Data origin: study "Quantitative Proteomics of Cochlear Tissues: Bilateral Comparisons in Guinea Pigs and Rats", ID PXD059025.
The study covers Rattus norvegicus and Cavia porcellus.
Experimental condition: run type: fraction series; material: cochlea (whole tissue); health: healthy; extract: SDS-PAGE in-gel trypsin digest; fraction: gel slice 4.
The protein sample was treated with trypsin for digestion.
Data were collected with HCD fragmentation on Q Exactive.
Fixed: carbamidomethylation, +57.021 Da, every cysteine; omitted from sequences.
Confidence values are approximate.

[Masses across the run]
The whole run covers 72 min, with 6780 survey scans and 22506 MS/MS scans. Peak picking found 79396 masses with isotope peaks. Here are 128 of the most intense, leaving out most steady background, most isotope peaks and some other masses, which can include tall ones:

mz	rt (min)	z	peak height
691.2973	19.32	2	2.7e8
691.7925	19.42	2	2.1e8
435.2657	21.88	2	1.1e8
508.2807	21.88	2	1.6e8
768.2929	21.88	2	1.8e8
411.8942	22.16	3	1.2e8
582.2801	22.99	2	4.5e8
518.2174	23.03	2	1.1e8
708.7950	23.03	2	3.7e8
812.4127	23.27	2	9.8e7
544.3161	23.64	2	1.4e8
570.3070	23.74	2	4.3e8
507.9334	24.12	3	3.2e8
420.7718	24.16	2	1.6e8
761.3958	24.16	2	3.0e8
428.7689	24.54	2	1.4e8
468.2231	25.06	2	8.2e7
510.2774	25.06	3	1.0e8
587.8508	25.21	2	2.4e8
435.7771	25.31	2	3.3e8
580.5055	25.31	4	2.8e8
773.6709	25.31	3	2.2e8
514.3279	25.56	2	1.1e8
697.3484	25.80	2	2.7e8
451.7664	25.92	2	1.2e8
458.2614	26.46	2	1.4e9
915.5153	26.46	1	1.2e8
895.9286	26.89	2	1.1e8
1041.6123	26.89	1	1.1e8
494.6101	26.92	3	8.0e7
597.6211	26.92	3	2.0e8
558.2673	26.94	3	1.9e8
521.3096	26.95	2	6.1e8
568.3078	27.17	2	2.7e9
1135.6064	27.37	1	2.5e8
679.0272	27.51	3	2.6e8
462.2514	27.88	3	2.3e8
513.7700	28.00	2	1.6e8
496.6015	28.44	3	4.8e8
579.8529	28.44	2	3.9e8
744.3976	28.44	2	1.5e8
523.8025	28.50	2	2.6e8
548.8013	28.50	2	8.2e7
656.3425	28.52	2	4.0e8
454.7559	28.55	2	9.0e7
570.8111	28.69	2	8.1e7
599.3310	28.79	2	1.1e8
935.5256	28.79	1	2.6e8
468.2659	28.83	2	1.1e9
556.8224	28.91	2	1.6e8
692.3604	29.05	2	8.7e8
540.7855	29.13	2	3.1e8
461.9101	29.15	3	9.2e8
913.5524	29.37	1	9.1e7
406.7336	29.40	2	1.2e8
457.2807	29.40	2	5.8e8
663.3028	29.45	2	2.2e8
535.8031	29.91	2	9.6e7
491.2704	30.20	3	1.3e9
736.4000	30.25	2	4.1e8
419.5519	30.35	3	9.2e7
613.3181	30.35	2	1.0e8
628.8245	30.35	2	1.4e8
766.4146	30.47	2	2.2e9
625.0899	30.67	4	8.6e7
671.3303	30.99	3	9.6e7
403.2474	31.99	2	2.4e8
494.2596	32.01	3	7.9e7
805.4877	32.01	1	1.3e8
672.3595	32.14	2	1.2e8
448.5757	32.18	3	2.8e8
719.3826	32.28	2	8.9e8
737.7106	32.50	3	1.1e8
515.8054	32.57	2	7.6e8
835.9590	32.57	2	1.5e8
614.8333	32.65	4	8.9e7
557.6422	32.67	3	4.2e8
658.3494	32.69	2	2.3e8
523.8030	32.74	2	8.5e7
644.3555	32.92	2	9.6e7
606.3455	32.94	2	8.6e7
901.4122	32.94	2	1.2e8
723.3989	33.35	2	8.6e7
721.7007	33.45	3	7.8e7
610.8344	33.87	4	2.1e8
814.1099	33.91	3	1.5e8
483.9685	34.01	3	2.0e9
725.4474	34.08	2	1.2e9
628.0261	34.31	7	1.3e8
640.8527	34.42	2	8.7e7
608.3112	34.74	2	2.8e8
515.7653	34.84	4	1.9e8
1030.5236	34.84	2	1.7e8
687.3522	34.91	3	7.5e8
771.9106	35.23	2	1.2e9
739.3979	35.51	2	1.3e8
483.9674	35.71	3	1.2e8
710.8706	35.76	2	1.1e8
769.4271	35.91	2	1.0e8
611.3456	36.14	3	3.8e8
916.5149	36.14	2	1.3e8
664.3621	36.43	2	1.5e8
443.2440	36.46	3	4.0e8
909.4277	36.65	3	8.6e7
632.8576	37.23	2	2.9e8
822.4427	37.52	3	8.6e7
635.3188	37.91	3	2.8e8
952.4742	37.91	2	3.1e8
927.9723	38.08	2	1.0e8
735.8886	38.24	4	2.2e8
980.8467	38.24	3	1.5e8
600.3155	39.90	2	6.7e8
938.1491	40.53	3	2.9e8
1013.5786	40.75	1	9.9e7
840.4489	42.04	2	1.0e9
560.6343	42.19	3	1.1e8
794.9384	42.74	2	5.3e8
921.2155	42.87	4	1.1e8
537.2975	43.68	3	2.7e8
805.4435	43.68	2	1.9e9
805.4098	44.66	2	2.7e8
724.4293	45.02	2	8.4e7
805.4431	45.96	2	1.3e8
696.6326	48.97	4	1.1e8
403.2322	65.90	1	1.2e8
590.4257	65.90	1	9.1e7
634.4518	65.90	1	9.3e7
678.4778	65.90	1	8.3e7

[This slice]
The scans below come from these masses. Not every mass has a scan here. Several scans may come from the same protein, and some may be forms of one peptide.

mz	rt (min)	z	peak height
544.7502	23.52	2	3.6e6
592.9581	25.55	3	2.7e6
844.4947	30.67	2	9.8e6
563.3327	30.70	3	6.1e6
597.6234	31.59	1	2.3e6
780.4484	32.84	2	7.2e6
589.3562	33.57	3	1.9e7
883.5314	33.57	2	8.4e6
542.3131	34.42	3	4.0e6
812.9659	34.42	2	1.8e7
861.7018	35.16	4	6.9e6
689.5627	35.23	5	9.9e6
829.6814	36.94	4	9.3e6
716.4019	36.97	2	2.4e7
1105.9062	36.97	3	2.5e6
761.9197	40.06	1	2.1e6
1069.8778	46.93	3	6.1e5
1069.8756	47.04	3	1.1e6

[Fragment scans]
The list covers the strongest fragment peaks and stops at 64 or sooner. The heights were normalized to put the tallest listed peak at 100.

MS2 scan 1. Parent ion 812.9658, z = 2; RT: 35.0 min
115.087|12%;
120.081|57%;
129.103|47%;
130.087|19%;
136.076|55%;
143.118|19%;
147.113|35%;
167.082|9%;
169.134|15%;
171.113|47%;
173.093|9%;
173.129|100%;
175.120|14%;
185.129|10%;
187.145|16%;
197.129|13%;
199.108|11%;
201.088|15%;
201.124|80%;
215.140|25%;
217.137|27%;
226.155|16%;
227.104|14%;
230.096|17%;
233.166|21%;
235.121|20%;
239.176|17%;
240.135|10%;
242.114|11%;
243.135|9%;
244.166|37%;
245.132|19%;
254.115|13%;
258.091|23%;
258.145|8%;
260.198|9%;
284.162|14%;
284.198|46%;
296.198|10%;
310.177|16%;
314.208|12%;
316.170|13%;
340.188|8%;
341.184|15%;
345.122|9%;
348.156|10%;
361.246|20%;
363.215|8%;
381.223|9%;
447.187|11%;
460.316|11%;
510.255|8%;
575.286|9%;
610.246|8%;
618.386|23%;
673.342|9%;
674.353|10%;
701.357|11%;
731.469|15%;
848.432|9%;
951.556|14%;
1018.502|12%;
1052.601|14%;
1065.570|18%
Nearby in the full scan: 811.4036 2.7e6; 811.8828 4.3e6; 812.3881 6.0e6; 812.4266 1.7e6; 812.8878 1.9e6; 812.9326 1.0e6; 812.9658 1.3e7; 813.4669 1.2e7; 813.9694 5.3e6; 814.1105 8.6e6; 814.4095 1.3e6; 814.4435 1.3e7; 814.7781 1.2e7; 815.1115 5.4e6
Assignment: TVLTSATGYLGTVTIK (99%)
From: Complement C3 (C3, P12387)
Annotated peaks:
ion	m/z
y1	147.113
y2	260.198
y3	361.246
y4	460.316
y6	618.386
y7	731.469
y9	951.556
y10	1052.601
b2	201.124
b3	314.208
y1-H2O	129.103
y1-NH3	130.087
b3-H2O	296.198
a2	173.129
int GTV-H2O	240.135
int GTV	258.145
imm. Y	136.076

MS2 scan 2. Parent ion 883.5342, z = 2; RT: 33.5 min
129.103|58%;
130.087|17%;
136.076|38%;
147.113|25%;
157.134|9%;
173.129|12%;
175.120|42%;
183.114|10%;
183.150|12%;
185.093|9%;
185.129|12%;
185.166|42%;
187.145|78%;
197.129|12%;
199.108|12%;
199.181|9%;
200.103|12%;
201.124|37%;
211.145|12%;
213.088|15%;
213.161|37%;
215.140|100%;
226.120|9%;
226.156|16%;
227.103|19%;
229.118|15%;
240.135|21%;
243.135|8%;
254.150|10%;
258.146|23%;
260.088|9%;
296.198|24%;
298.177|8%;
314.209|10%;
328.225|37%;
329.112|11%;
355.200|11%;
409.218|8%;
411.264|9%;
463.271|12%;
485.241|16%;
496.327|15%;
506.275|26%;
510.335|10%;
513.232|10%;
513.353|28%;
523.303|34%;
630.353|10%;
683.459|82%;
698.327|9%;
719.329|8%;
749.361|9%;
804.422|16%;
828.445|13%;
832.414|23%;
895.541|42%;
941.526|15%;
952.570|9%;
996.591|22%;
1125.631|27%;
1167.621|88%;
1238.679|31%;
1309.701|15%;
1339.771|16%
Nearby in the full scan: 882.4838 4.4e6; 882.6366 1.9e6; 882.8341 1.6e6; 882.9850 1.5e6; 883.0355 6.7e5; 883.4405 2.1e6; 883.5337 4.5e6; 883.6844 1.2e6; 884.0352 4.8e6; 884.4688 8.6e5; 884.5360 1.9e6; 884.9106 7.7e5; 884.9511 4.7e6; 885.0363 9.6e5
Assignment: TIIVTIETPDGIPIKR (99%)
From: Complement C3 (C3, P12387)
Annotated peaks:
ion	m/z
y1	175.120
y4	513.353
y6	683.459
y8	895.541
y9	996.591
y10	1125.631
y12	1339.771
b2	215.140
b3	328.225
y4-NH3	496.327
b2-H2O	197.129
b5-H2O	510.335
a2	187.145
int IVT-H2O	296.198
int IVT	314.209

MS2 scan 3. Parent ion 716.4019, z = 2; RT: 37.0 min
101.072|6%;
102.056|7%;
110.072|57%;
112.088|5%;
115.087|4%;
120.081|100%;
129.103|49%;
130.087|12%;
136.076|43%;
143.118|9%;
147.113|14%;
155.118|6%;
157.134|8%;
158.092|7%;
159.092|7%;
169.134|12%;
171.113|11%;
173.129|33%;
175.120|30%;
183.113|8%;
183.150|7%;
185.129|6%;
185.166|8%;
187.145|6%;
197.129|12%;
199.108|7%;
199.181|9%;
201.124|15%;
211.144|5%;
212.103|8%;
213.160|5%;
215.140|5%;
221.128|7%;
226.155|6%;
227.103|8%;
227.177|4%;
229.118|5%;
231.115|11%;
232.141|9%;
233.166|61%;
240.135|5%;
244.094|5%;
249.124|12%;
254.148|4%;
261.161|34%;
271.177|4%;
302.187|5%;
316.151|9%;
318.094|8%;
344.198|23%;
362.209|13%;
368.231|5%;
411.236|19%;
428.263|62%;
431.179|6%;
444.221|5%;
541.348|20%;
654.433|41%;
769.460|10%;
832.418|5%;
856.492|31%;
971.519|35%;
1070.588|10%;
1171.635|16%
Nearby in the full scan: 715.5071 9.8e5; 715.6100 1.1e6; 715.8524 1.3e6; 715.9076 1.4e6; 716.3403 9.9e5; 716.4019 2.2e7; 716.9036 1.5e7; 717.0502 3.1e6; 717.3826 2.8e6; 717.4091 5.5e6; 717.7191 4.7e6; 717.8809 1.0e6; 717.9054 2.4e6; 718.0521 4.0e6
Assignment: IFTVDSDLLPVGR (99%)
From: Complement C3 (C3, P12387)
Annotated peaks:
ion	m/z
y1	175.120
y2	232.141
y4	428.263
y5	541.348
y6	654.433
y7	769.460
y8	856.492
y9	971.519
y10	1070.588
y11	1171.635
b2	261.161
b3	362.209
y1-NH3	158.092
y4-NH3	411.236
b3-H2O	344.198
a2	233.166
int PV-CO	169.134
int TV-CO	173.129
int TV-H2O	183.113
int LP-CO	183.150
int PV	197.129
int LL-CO	199.181
int TV	201.124
int LP	211.144
int FT-CO	221.128
int LL	227.177
int DL	229.118
int FT-H2O	231.115
int FT	249.124
int TVD	316.151
int DSD	318.094
int DSDL	431.179
imm. R-NH3	112.088
imm. F	120.081

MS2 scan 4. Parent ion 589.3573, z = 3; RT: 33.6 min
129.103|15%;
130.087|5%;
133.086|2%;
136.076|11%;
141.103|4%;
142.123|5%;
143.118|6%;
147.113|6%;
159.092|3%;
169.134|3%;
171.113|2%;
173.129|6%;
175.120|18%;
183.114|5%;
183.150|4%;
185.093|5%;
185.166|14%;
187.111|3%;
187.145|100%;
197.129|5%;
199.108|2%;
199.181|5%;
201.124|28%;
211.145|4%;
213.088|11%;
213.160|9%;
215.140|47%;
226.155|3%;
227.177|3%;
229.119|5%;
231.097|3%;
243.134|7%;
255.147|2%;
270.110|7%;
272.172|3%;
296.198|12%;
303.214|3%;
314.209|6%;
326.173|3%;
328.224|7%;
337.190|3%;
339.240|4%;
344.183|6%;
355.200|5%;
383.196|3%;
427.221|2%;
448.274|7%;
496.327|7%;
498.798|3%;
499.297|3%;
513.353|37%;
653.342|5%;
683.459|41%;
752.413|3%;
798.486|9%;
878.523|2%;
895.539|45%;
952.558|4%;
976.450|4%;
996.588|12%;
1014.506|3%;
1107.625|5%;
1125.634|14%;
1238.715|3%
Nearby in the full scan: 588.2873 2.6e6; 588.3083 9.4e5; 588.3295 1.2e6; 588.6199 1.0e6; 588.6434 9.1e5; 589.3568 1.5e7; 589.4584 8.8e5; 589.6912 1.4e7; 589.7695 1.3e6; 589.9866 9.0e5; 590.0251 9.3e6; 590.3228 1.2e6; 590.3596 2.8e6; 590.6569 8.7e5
The same neutral mass as scan 2, in a different charge state and at about the same time. Recurring here: that scan's b2, b3, y1, y4, y6, y8, y9 and y10.
Assignment: TIIVTIETPDGIPIKR (99%)
From: Complement C3 (C3, P12387)
Annotated peaks:
ion	m/z
y1	175.120
y2	303.214
y4	513.353
y6	683.459
y7	798.486
y8	895.539
y8++	448.274
y9	996.588
y9++	498.798
y10	1125.634
y11	1238.715
b2	215.140
b3	328.224
y4-NH3	496.327
y10-H2O	1107.625
b2-H2O	197.129
a2	187.145
int GI-CO	143.118
int GI	171.113
int VT-CO	173.129
int VT-H2O	183.114
int IP-CO	183.150
int PD-CO	185.093
int IV-CO	185.166
int TP	199.108
int II-CO	199.181
int VT	201.124
int IP	211.145
int PD	213.088
int IV	213.160
int II	227.177
int ET	231.097
int IE	243.134
int PDG	270.110
int IVT-H2O	296.198
int IVT	314.209
int TIE-H2O	326.173
int PIK	339.240
int TIE	344.183
int PDGI	383.196
y9++ isotope	499.297

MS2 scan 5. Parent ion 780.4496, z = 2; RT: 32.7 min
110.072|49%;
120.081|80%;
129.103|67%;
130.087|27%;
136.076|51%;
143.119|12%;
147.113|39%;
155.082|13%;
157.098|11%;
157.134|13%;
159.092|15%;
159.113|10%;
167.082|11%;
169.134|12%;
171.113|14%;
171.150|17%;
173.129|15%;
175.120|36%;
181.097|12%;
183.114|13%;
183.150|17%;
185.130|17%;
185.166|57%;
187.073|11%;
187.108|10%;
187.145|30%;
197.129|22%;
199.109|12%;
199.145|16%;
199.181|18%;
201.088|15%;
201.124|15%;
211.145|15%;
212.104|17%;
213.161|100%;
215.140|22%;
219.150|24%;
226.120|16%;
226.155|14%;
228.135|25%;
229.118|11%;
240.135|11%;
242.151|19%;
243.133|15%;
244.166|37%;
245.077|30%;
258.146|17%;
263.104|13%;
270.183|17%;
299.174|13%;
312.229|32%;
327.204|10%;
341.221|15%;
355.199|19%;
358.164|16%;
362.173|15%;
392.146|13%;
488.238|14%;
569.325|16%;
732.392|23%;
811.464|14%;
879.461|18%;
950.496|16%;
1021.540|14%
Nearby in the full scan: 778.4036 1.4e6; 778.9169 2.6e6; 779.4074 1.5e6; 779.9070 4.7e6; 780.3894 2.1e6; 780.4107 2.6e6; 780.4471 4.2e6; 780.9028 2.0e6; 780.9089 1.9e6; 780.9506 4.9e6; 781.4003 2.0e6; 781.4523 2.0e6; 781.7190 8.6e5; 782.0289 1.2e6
Assignment: LVVVQAAFGGTQLEK (99%)
From: Complement C3 (C3, P12387)
Annotated peaks:
ion	m/z
y1	147.113
y7	732.392
y8	879.461
y9	950.496
y10	1021.540
b2	213.161
b3	312.229
y1-H2O	129.103
y1-NH3	130.087
y2-H2O	258.146
a2	185.166
int VQA	299.174
int VVQ	327.204
imm. F	120.081

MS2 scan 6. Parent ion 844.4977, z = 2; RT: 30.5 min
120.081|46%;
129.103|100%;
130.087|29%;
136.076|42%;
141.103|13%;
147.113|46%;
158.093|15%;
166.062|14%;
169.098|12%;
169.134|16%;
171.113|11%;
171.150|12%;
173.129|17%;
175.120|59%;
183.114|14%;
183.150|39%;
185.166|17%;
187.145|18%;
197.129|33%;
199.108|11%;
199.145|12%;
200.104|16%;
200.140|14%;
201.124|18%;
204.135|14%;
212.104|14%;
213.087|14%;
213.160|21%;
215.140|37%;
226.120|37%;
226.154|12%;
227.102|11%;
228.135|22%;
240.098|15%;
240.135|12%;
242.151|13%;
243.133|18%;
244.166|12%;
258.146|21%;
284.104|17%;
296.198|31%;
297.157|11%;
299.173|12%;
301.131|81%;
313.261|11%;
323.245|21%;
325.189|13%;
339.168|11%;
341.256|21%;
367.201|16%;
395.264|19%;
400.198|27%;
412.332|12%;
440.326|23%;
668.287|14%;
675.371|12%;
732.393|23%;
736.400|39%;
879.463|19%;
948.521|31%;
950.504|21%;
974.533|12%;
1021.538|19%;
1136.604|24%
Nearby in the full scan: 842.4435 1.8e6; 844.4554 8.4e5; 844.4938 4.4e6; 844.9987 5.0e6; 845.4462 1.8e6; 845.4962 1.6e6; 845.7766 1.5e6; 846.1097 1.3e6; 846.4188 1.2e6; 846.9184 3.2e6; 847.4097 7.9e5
Compared with scan 5, the neutral mass is about 128.10 Da heavier. Shared peaks include that scan's y1, y7, y8, y9 and y10. Shifted by that mass: scan 5's b2 to 341.256 (b3 here), b3 to 440.326 (b4 here).
Assignment: KLVVVQAAFGGTQLEK (99%)
From: Complement C3 (C3, P12387)
Annotated peaks:
ion	m/z
y1	147.113
y6	675.371
y7	732.393
y8	879.463
y9	950.504
y10	1021.538
b3	341.256
b4	440.326
y1-H2O	129.103
y1-NH3	130.087
y2-H2O	258.146
b3-H2O	323.245
a3	313.261
a4	412.332
int VQA	299.173
imm. F	120.081

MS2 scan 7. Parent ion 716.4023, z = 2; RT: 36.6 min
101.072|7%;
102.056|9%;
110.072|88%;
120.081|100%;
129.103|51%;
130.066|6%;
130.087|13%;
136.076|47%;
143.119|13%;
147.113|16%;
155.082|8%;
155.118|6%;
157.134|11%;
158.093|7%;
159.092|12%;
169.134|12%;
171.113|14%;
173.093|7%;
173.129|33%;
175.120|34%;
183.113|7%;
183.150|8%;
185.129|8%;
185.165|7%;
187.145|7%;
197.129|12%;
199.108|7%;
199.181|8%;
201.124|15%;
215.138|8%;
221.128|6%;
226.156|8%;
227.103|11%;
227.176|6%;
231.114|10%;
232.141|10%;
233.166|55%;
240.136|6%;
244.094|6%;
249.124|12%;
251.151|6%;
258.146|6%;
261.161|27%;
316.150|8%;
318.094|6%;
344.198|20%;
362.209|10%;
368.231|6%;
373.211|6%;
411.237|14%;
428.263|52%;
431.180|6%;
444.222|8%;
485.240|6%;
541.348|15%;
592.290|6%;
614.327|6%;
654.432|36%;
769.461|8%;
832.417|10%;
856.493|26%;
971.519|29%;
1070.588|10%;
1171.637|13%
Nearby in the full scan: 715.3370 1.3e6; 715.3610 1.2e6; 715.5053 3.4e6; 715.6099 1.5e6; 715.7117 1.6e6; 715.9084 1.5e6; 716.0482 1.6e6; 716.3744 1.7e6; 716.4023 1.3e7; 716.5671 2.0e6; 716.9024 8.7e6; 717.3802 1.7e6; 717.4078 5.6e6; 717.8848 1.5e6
Same precursor as scan 3 and at about the same time. Recurring here: that scan's y4, y5, y6, y7, y8, y9, y10 and y11.
Assignment: IFTVDSDLLPVGR (99%)
From: Complement C3 (C3, P12387)
Annotated peaks:
ion	m/z
y1	175.120
y2	232.141
y4	428.263
y5	541.348
y6	654.432
y7	769.461
y8	856.493
y9	971.519
y10	1070.588
y11	1171.637
b2	261.161
b3	362.209
y1-NH3	158.093
y4-NH3	411.237
b3-H2O	344.198
a2	233.166
int PV-CO	169.134
int TV-CO	173.129
int TV-H2O	183.113
int PV	197.129
int LL-CO	199.181
int TV	201.124
int FT-CO	221.128
int LL	227.176
int FT-H2O	231.114
int FT	249.124
int TVD	316.150
int DSD	318.094
int DSDL	431.180
imm. F	120.081

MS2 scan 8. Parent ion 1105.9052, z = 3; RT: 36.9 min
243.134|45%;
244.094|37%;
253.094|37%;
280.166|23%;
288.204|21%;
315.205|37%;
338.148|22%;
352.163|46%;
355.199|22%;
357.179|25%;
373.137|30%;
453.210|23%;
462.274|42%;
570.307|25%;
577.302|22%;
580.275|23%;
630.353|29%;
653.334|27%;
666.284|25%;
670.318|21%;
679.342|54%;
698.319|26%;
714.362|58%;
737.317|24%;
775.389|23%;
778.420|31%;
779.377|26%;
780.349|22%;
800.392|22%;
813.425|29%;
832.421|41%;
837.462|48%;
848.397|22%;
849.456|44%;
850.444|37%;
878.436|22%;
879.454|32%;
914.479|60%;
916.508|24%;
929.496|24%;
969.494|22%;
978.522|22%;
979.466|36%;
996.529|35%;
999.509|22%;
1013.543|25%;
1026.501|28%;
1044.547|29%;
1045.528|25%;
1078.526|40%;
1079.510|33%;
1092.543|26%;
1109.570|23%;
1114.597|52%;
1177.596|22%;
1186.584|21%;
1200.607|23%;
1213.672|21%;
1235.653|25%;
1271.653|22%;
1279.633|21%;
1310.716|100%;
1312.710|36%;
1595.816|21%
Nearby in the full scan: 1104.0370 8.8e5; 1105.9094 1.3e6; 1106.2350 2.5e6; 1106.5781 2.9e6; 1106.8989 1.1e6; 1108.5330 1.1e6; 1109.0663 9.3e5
Assignment: LENEETVVLEAHEVQGDIPVTVTVHDFPAK (90%)
From: Complement C3 (C3, P12387)
Annotated peaks:
ion	m/z
y3	315.205
y4	462.274
y5	577.302
y6	714.362
y7	813.425
y8	914.479
y9	1013.543
y10	1114.597
y11	1213.672
y12	1310.716
b2	243.134
b3	357.179
y9-NH3	996.529
b20-H2O++	1092.543
int EAH	338.148
int VHD	352.163
int ENE	373.137
int TVHD	453.210

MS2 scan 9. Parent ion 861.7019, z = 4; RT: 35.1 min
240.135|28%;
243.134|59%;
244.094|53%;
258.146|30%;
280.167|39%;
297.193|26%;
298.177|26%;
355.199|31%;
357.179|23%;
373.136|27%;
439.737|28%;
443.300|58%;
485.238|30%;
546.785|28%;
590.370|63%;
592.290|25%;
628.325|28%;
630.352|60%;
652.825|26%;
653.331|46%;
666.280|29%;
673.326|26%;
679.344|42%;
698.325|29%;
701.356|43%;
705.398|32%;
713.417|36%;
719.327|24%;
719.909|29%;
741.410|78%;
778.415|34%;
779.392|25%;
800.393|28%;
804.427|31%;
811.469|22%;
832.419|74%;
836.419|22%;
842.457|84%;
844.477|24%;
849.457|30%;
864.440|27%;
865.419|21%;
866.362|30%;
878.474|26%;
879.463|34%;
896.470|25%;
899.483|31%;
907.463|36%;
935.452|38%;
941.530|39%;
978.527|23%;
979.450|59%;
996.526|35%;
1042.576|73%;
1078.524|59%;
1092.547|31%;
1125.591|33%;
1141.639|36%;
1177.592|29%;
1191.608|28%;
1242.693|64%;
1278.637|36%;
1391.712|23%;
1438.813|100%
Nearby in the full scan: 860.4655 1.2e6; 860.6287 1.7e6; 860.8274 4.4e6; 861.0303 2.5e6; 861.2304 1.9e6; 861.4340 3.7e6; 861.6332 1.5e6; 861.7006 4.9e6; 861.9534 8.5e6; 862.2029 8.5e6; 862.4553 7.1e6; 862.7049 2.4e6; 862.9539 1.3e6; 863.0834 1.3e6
Against scan 8, this peptide measures about 128.08 Da heavier. The peaks in common include that scan's b2 and b3. Shifted by that mass: that scan's y3 to 443.300 (y4 here), y4 to 590.370 (y5 here), y5 to 705.398 (y6 here), y6 to 842.457 (y7 here), y7 to 941.530 (y8 here).
Assignment: LENEETVVLEAHEVQGDIPVTVTVHDFPAKK (90%)
From: Complement C3 (C3, P12387)
Annotated peaks:
ion	m/z
y4	443.300
y5	590.370
y6	705.398
y7	842.457
y8	941.530
y9	1042.576
y10	1141.639
y11	1242.693
y13	1438.813
y13++	719.909
b2	243.134
b3	357.179
b20-H2O++	1092.547
int PVT-H2O	280.167
int PAK	297.193
int PVT	298.177
int ENE	373.136

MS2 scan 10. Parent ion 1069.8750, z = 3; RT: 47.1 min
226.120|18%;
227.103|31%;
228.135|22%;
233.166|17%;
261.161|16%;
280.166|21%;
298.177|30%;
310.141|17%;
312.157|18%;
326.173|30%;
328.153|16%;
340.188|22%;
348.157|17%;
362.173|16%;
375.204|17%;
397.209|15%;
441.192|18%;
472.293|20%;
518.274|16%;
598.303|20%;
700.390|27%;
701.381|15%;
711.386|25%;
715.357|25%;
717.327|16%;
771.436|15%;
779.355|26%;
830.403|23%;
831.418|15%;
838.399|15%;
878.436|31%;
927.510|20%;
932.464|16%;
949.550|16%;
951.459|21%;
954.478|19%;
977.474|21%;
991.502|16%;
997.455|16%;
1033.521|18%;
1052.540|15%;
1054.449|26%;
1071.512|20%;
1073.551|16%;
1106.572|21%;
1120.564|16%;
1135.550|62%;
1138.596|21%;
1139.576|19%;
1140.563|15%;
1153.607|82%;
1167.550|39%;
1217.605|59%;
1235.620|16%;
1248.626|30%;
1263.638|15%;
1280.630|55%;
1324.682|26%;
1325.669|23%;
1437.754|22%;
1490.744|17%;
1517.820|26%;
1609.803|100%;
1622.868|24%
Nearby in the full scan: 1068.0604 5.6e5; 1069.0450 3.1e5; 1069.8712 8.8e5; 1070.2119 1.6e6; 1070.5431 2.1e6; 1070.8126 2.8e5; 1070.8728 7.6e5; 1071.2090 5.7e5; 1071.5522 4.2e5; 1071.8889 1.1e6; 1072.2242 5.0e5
Assignment: DTLSSNNQHGILPLSWNIPELVNM(+15.99)GQWK (90%)
From: Complement C3 (C3, P12387)
Annotated peaks:
ion	m/z
y4	518.274
y6	779.355
y7	878.436
y8	991.502
y9	1120.564
y10	1217.605
b9	997.455
b10	1054.449
b11	1167.550
b12	1280.630
b14	1490.744
y6-CH4SO	715.357
y8-CH4SO	927.510
y10-CH4SO	1153.607
b3-H2O	312.157
b23-NH3++	1263.638
int PLS-H2O	280.166
int PLS	298.177
int IPE	340.188
int PLSWN	598.303
int PLSWNI	711.386

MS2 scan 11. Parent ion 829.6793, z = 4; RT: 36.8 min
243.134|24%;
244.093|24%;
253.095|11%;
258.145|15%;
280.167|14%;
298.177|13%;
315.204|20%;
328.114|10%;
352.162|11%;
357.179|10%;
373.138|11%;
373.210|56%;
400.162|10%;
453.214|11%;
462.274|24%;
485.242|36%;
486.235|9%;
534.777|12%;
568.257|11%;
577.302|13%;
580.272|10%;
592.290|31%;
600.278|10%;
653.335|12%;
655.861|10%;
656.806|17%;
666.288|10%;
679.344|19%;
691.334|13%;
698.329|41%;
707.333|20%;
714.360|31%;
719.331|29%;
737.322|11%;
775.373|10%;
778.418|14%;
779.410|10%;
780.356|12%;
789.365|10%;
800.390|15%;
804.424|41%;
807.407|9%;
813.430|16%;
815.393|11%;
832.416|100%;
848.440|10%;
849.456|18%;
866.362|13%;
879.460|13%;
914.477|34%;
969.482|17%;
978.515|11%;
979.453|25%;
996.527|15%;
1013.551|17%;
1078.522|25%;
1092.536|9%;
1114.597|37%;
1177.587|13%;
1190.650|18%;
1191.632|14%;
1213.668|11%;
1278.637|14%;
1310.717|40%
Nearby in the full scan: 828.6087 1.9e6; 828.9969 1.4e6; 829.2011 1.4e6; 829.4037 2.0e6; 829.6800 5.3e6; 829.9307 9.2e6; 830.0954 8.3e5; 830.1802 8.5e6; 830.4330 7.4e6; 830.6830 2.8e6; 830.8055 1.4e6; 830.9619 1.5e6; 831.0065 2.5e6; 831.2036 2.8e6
The same neutral mass as scan 8, at another charge and at about the same time. The peaks in common include that scan's y5, y6, y7, y8, y9, y10, y11 and y12.
Assignment: LENEETVVLEAHEVQGDIPVTVTVHDFPAK (90%)
From: Complement C3 (C3, P12387)
Annotated peaks:
ion	m/z
y3	315.204
y4	462.274
y5	577.302
y6	714.360
y7	813.430
y8	914.477
y9	1013.551
y10	1114.597
y11	1213.668
y12	1310.717
y12++	655.861
b2	243.134
b3	357.179
y3-NH3	298.177
y9-NH3	996.527
int VHD	352.162
int ENE	373.138
int HDF	400.162
int TVHD	453.214

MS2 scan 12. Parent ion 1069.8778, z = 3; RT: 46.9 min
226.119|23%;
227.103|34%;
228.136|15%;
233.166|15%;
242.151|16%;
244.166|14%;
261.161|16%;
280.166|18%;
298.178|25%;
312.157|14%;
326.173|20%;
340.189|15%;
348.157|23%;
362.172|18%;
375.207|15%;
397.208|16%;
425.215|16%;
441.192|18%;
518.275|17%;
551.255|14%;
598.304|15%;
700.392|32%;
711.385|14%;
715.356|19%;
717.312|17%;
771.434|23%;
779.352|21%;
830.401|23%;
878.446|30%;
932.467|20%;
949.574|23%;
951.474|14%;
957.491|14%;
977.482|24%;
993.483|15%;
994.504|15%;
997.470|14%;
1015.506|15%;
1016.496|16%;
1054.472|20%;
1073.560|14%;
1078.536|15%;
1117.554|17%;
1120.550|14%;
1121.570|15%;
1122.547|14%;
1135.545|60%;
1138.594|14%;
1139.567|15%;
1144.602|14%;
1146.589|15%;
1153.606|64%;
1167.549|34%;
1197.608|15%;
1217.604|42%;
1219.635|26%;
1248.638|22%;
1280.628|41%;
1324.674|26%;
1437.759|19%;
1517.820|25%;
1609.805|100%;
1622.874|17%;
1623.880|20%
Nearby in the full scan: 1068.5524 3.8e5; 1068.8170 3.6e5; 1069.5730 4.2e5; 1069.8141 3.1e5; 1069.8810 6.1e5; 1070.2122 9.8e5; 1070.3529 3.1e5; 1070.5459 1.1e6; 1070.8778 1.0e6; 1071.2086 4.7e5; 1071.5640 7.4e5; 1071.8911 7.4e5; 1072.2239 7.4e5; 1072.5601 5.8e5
The same precursor as scan 10 and at about the same time. The peaks in common include scan 10's b11, b12, y4, y6, y9 and y10.
Assignment: DTLSSNNQHGILPLSWNIPELVNM(+15.99)GQWK (90%)
From: Complement C3 (C3, P12387)
Annotated peaks:
ion	m/z
y4	518.275
y6	779.352
y9	1120.550
y10	1217.604
b11	1167.549
b12	1280.628
y6-CH4SO	715.356
y10-CH4SO	1153.606
b3-H2O	312.157

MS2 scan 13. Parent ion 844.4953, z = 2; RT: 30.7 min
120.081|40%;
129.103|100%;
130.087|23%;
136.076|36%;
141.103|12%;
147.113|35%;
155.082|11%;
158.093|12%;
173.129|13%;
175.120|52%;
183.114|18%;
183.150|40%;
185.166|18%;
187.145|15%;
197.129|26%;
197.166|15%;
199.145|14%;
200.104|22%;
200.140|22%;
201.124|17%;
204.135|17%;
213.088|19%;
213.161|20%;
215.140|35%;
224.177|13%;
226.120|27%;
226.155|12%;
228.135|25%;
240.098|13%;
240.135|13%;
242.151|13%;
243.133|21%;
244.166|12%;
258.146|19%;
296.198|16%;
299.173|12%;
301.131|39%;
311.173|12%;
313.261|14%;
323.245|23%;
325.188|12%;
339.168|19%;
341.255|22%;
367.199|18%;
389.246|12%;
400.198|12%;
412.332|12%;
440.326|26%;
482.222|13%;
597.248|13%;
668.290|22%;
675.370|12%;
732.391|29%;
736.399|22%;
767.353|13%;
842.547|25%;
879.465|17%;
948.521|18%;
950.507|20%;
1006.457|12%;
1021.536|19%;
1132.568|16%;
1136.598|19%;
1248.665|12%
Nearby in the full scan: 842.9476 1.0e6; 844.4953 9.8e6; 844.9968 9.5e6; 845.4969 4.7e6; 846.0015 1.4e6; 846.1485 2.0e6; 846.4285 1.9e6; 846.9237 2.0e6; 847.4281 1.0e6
The same precursor as scan 6 and at about the same time. The peaks in common include that scan's b3, b4, y1, y6, y7, y8, y9 and y10.
Assignment: KLVVVQAAFGGTQLEK (99%)
From: Complement C3 (C3, P12387)
Annotated peaks:
ion	m/z
y1	147.113
y3	389.246
y6	675.370
y7	732.391
y8	879.465
y9	950.507
y10	1021.536
y12	1248.665
b3	341.255
b4	440.326
y1-H2O	129.103
y1-NH3	130.087
y2-H2O	258.146
y11-NH3	1132.568
b2-H2O	224.177
b3-H2O	323.245
a3	313.261
a4	412.332
int VQA	299.173
imm. F	120.081

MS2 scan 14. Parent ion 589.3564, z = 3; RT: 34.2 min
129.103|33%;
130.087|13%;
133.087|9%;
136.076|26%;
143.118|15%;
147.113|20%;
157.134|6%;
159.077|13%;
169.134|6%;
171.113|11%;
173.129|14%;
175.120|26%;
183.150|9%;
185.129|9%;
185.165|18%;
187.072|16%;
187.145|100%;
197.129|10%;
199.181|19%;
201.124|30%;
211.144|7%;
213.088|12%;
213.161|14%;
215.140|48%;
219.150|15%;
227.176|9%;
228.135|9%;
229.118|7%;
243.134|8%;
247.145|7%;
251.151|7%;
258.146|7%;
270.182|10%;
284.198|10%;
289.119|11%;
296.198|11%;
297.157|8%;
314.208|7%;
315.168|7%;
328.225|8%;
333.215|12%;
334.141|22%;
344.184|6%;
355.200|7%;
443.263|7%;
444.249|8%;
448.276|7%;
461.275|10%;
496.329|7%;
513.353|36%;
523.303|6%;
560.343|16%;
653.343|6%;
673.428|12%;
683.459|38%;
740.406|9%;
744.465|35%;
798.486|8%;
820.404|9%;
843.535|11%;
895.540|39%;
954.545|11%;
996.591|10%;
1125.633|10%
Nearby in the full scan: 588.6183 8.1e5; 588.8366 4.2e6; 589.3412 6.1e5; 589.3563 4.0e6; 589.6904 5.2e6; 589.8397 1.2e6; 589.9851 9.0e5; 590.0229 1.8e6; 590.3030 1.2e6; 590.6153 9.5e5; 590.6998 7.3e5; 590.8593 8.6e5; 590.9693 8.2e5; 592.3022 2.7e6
The same precursor as scan 4. Shared peaks include that scan's y1, y4, y6, y7, y8, y8++, y9 and y10.
Assignment: TIIVTIETPDGIPIKR (99%)
From: Complement C3 (C3, P12387)
Annotated peaks:
ion	m/z
y1	175.120
y4	513.353
y6	683.459
y7	798.486
y8	895.540
y8++	448.276
y9	996.591
y10	1125.633
b2	215.140
b3	328.225
y4-NH3	496.329
b2-H2O	197.129
a2	187.145
int IVT-H2O	296.198
int IVT	314.208
int TIE	344.184
Another precursor seems to contribute: DAFVAIVQSVK [z=2] - y1 147.113, b2 187.072, y3 333.215, b3 334.141, y4 461.275, y5 560.343, y6 673.428, y7 744.465, y8 843.535

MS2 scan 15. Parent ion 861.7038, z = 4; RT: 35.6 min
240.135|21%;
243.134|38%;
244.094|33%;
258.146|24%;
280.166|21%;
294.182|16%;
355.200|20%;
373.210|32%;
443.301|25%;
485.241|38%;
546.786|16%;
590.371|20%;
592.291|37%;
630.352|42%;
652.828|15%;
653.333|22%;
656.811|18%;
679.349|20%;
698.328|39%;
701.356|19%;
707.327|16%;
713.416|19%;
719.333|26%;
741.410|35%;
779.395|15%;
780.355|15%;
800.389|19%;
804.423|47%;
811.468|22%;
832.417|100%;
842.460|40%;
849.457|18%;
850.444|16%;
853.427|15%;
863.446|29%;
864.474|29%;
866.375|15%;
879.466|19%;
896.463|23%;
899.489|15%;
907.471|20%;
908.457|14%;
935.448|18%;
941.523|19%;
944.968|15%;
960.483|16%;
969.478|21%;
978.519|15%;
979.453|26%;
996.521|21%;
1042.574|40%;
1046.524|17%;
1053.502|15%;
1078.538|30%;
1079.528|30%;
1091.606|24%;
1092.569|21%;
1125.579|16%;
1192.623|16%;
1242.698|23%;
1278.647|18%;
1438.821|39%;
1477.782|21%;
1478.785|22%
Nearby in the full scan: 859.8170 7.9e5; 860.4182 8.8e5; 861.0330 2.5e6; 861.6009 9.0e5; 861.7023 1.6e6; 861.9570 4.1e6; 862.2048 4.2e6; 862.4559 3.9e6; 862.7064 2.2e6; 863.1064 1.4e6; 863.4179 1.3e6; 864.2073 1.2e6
Same precursor as scan 9 and at about the same time. The peaks in common include that scan's b2, y4, y5, y7, y8, y9, y11 and y13.
Assignment: LENEETVVLEAHEVQGDIPVTVTVHDFPAKK (90%)
From: Complement C3 (C3, P12387)
Annotated peaks:
ion	m/z
y4	443.301
y5	590.371
y7	842.460
y8	941.523
y9	1042.574
y11	1242.698
y13	1438.821
b2	243.134
b20-H2O++	1092.569
b22-H2O++	1192.623

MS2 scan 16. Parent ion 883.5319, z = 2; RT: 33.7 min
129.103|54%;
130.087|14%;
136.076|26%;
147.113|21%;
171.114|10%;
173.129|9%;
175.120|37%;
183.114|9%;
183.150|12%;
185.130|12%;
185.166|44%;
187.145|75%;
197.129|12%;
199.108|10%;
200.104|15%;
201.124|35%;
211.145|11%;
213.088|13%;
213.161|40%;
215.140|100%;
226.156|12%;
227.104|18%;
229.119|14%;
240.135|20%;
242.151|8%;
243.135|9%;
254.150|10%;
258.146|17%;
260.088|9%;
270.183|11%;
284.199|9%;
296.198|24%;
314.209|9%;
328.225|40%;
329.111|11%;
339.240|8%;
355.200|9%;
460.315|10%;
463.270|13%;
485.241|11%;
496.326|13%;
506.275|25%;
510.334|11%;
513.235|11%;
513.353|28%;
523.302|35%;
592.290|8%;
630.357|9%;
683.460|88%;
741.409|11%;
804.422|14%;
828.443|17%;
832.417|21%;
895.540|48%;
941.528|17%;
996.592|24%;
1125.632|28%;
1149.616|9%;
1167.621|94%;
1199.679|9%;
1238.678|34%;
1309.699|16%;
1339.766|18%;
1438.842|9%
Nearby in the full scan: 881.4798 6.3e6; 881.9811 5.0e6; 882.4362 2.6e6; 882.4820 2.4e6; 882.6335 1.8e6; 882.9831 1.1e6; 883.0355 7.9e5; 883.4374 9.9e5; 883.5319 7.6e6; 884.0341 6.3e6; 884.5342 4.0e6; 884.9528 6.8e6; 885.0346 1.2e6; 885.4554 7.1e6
Same neutral mass as scan 4, in a different charge state and at about the same time. Shared peaks include scan 4's b2, b3, y1, y4, y6, y8, y9 and y10.
Assignment: TIIVTIETPDGIPIKR (99%)
From: Complement C3 (C3, P12387)
Annotated peaks:
ion	m/z
y1	175.120
y4	513.353
y6	683.460
y8	895.540
y9	996.592
y10	1125.632
y12	1339.766
y13	1438.842
b2	215.140
b3	328.225
y4-NH3	496.326
b2-H2O	197.129
b5-H2O	510.334
a2	187.145
int IVT-H2O	296.198
int IVT	314.209
int PIK	339.240

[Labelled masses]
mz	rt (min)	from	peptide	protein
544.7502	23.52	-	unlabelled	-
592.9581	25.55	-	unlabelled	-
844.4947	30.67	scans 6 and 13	KLVVVQAAFGGTQLEK	C3
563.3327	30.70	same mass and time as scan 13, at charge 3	KLVVVQAAFGGTQLEK	C3
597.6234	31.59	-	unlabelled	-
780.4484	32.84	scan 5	LVVVQAAFGGTQLEK	C3
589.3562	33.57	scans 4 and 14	TIIVTIETPDGIPIKR	C3
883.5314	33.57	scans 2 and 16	TIIVTIETPDGIPIKR	C3
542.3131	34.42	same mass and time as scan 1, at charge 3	TVLTSATGYLGTVTIK	C3
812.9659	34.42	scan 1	TVLTSATGYLGTVTIK	C3
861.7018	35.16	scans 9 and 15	LENEETVVLEAHEVQGDIPVTVTVHDFPAKK	C3
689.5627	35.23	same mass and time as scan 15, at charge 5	LENEETVVLEAHEVQGDIPVTVTVHDFPAKK	C3
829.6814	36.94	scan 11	LENEETVVLEAHEVQGDIPVTVTVHDFPAK	C3
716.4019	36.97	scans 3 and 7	IFTVDSDLLPVGR	C3
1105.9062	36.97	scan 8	LENEETVVLEAHEVQGDIPVTVTVHDFPAK	C3
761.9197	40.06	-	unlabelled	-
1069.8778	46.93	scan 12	DTLSSNNQHGILPLSWNIPELVNM(+15.99)GQWK	C3
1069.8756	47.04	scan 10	DTLSSNNQHGILPLSWNIPELVNM(+15.99)GQWK	C3

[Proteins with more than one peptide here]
- Scans 1, 2, 3, 4, 5, 6, 7, 8, 9, 10, 11, 12, 13, 14, 15 and 16: 8 peptides of Complement C3 (C3, P12387). These scans cover residues 36-66, 74-89, 103-118 and 148-204 of its 1666 residues.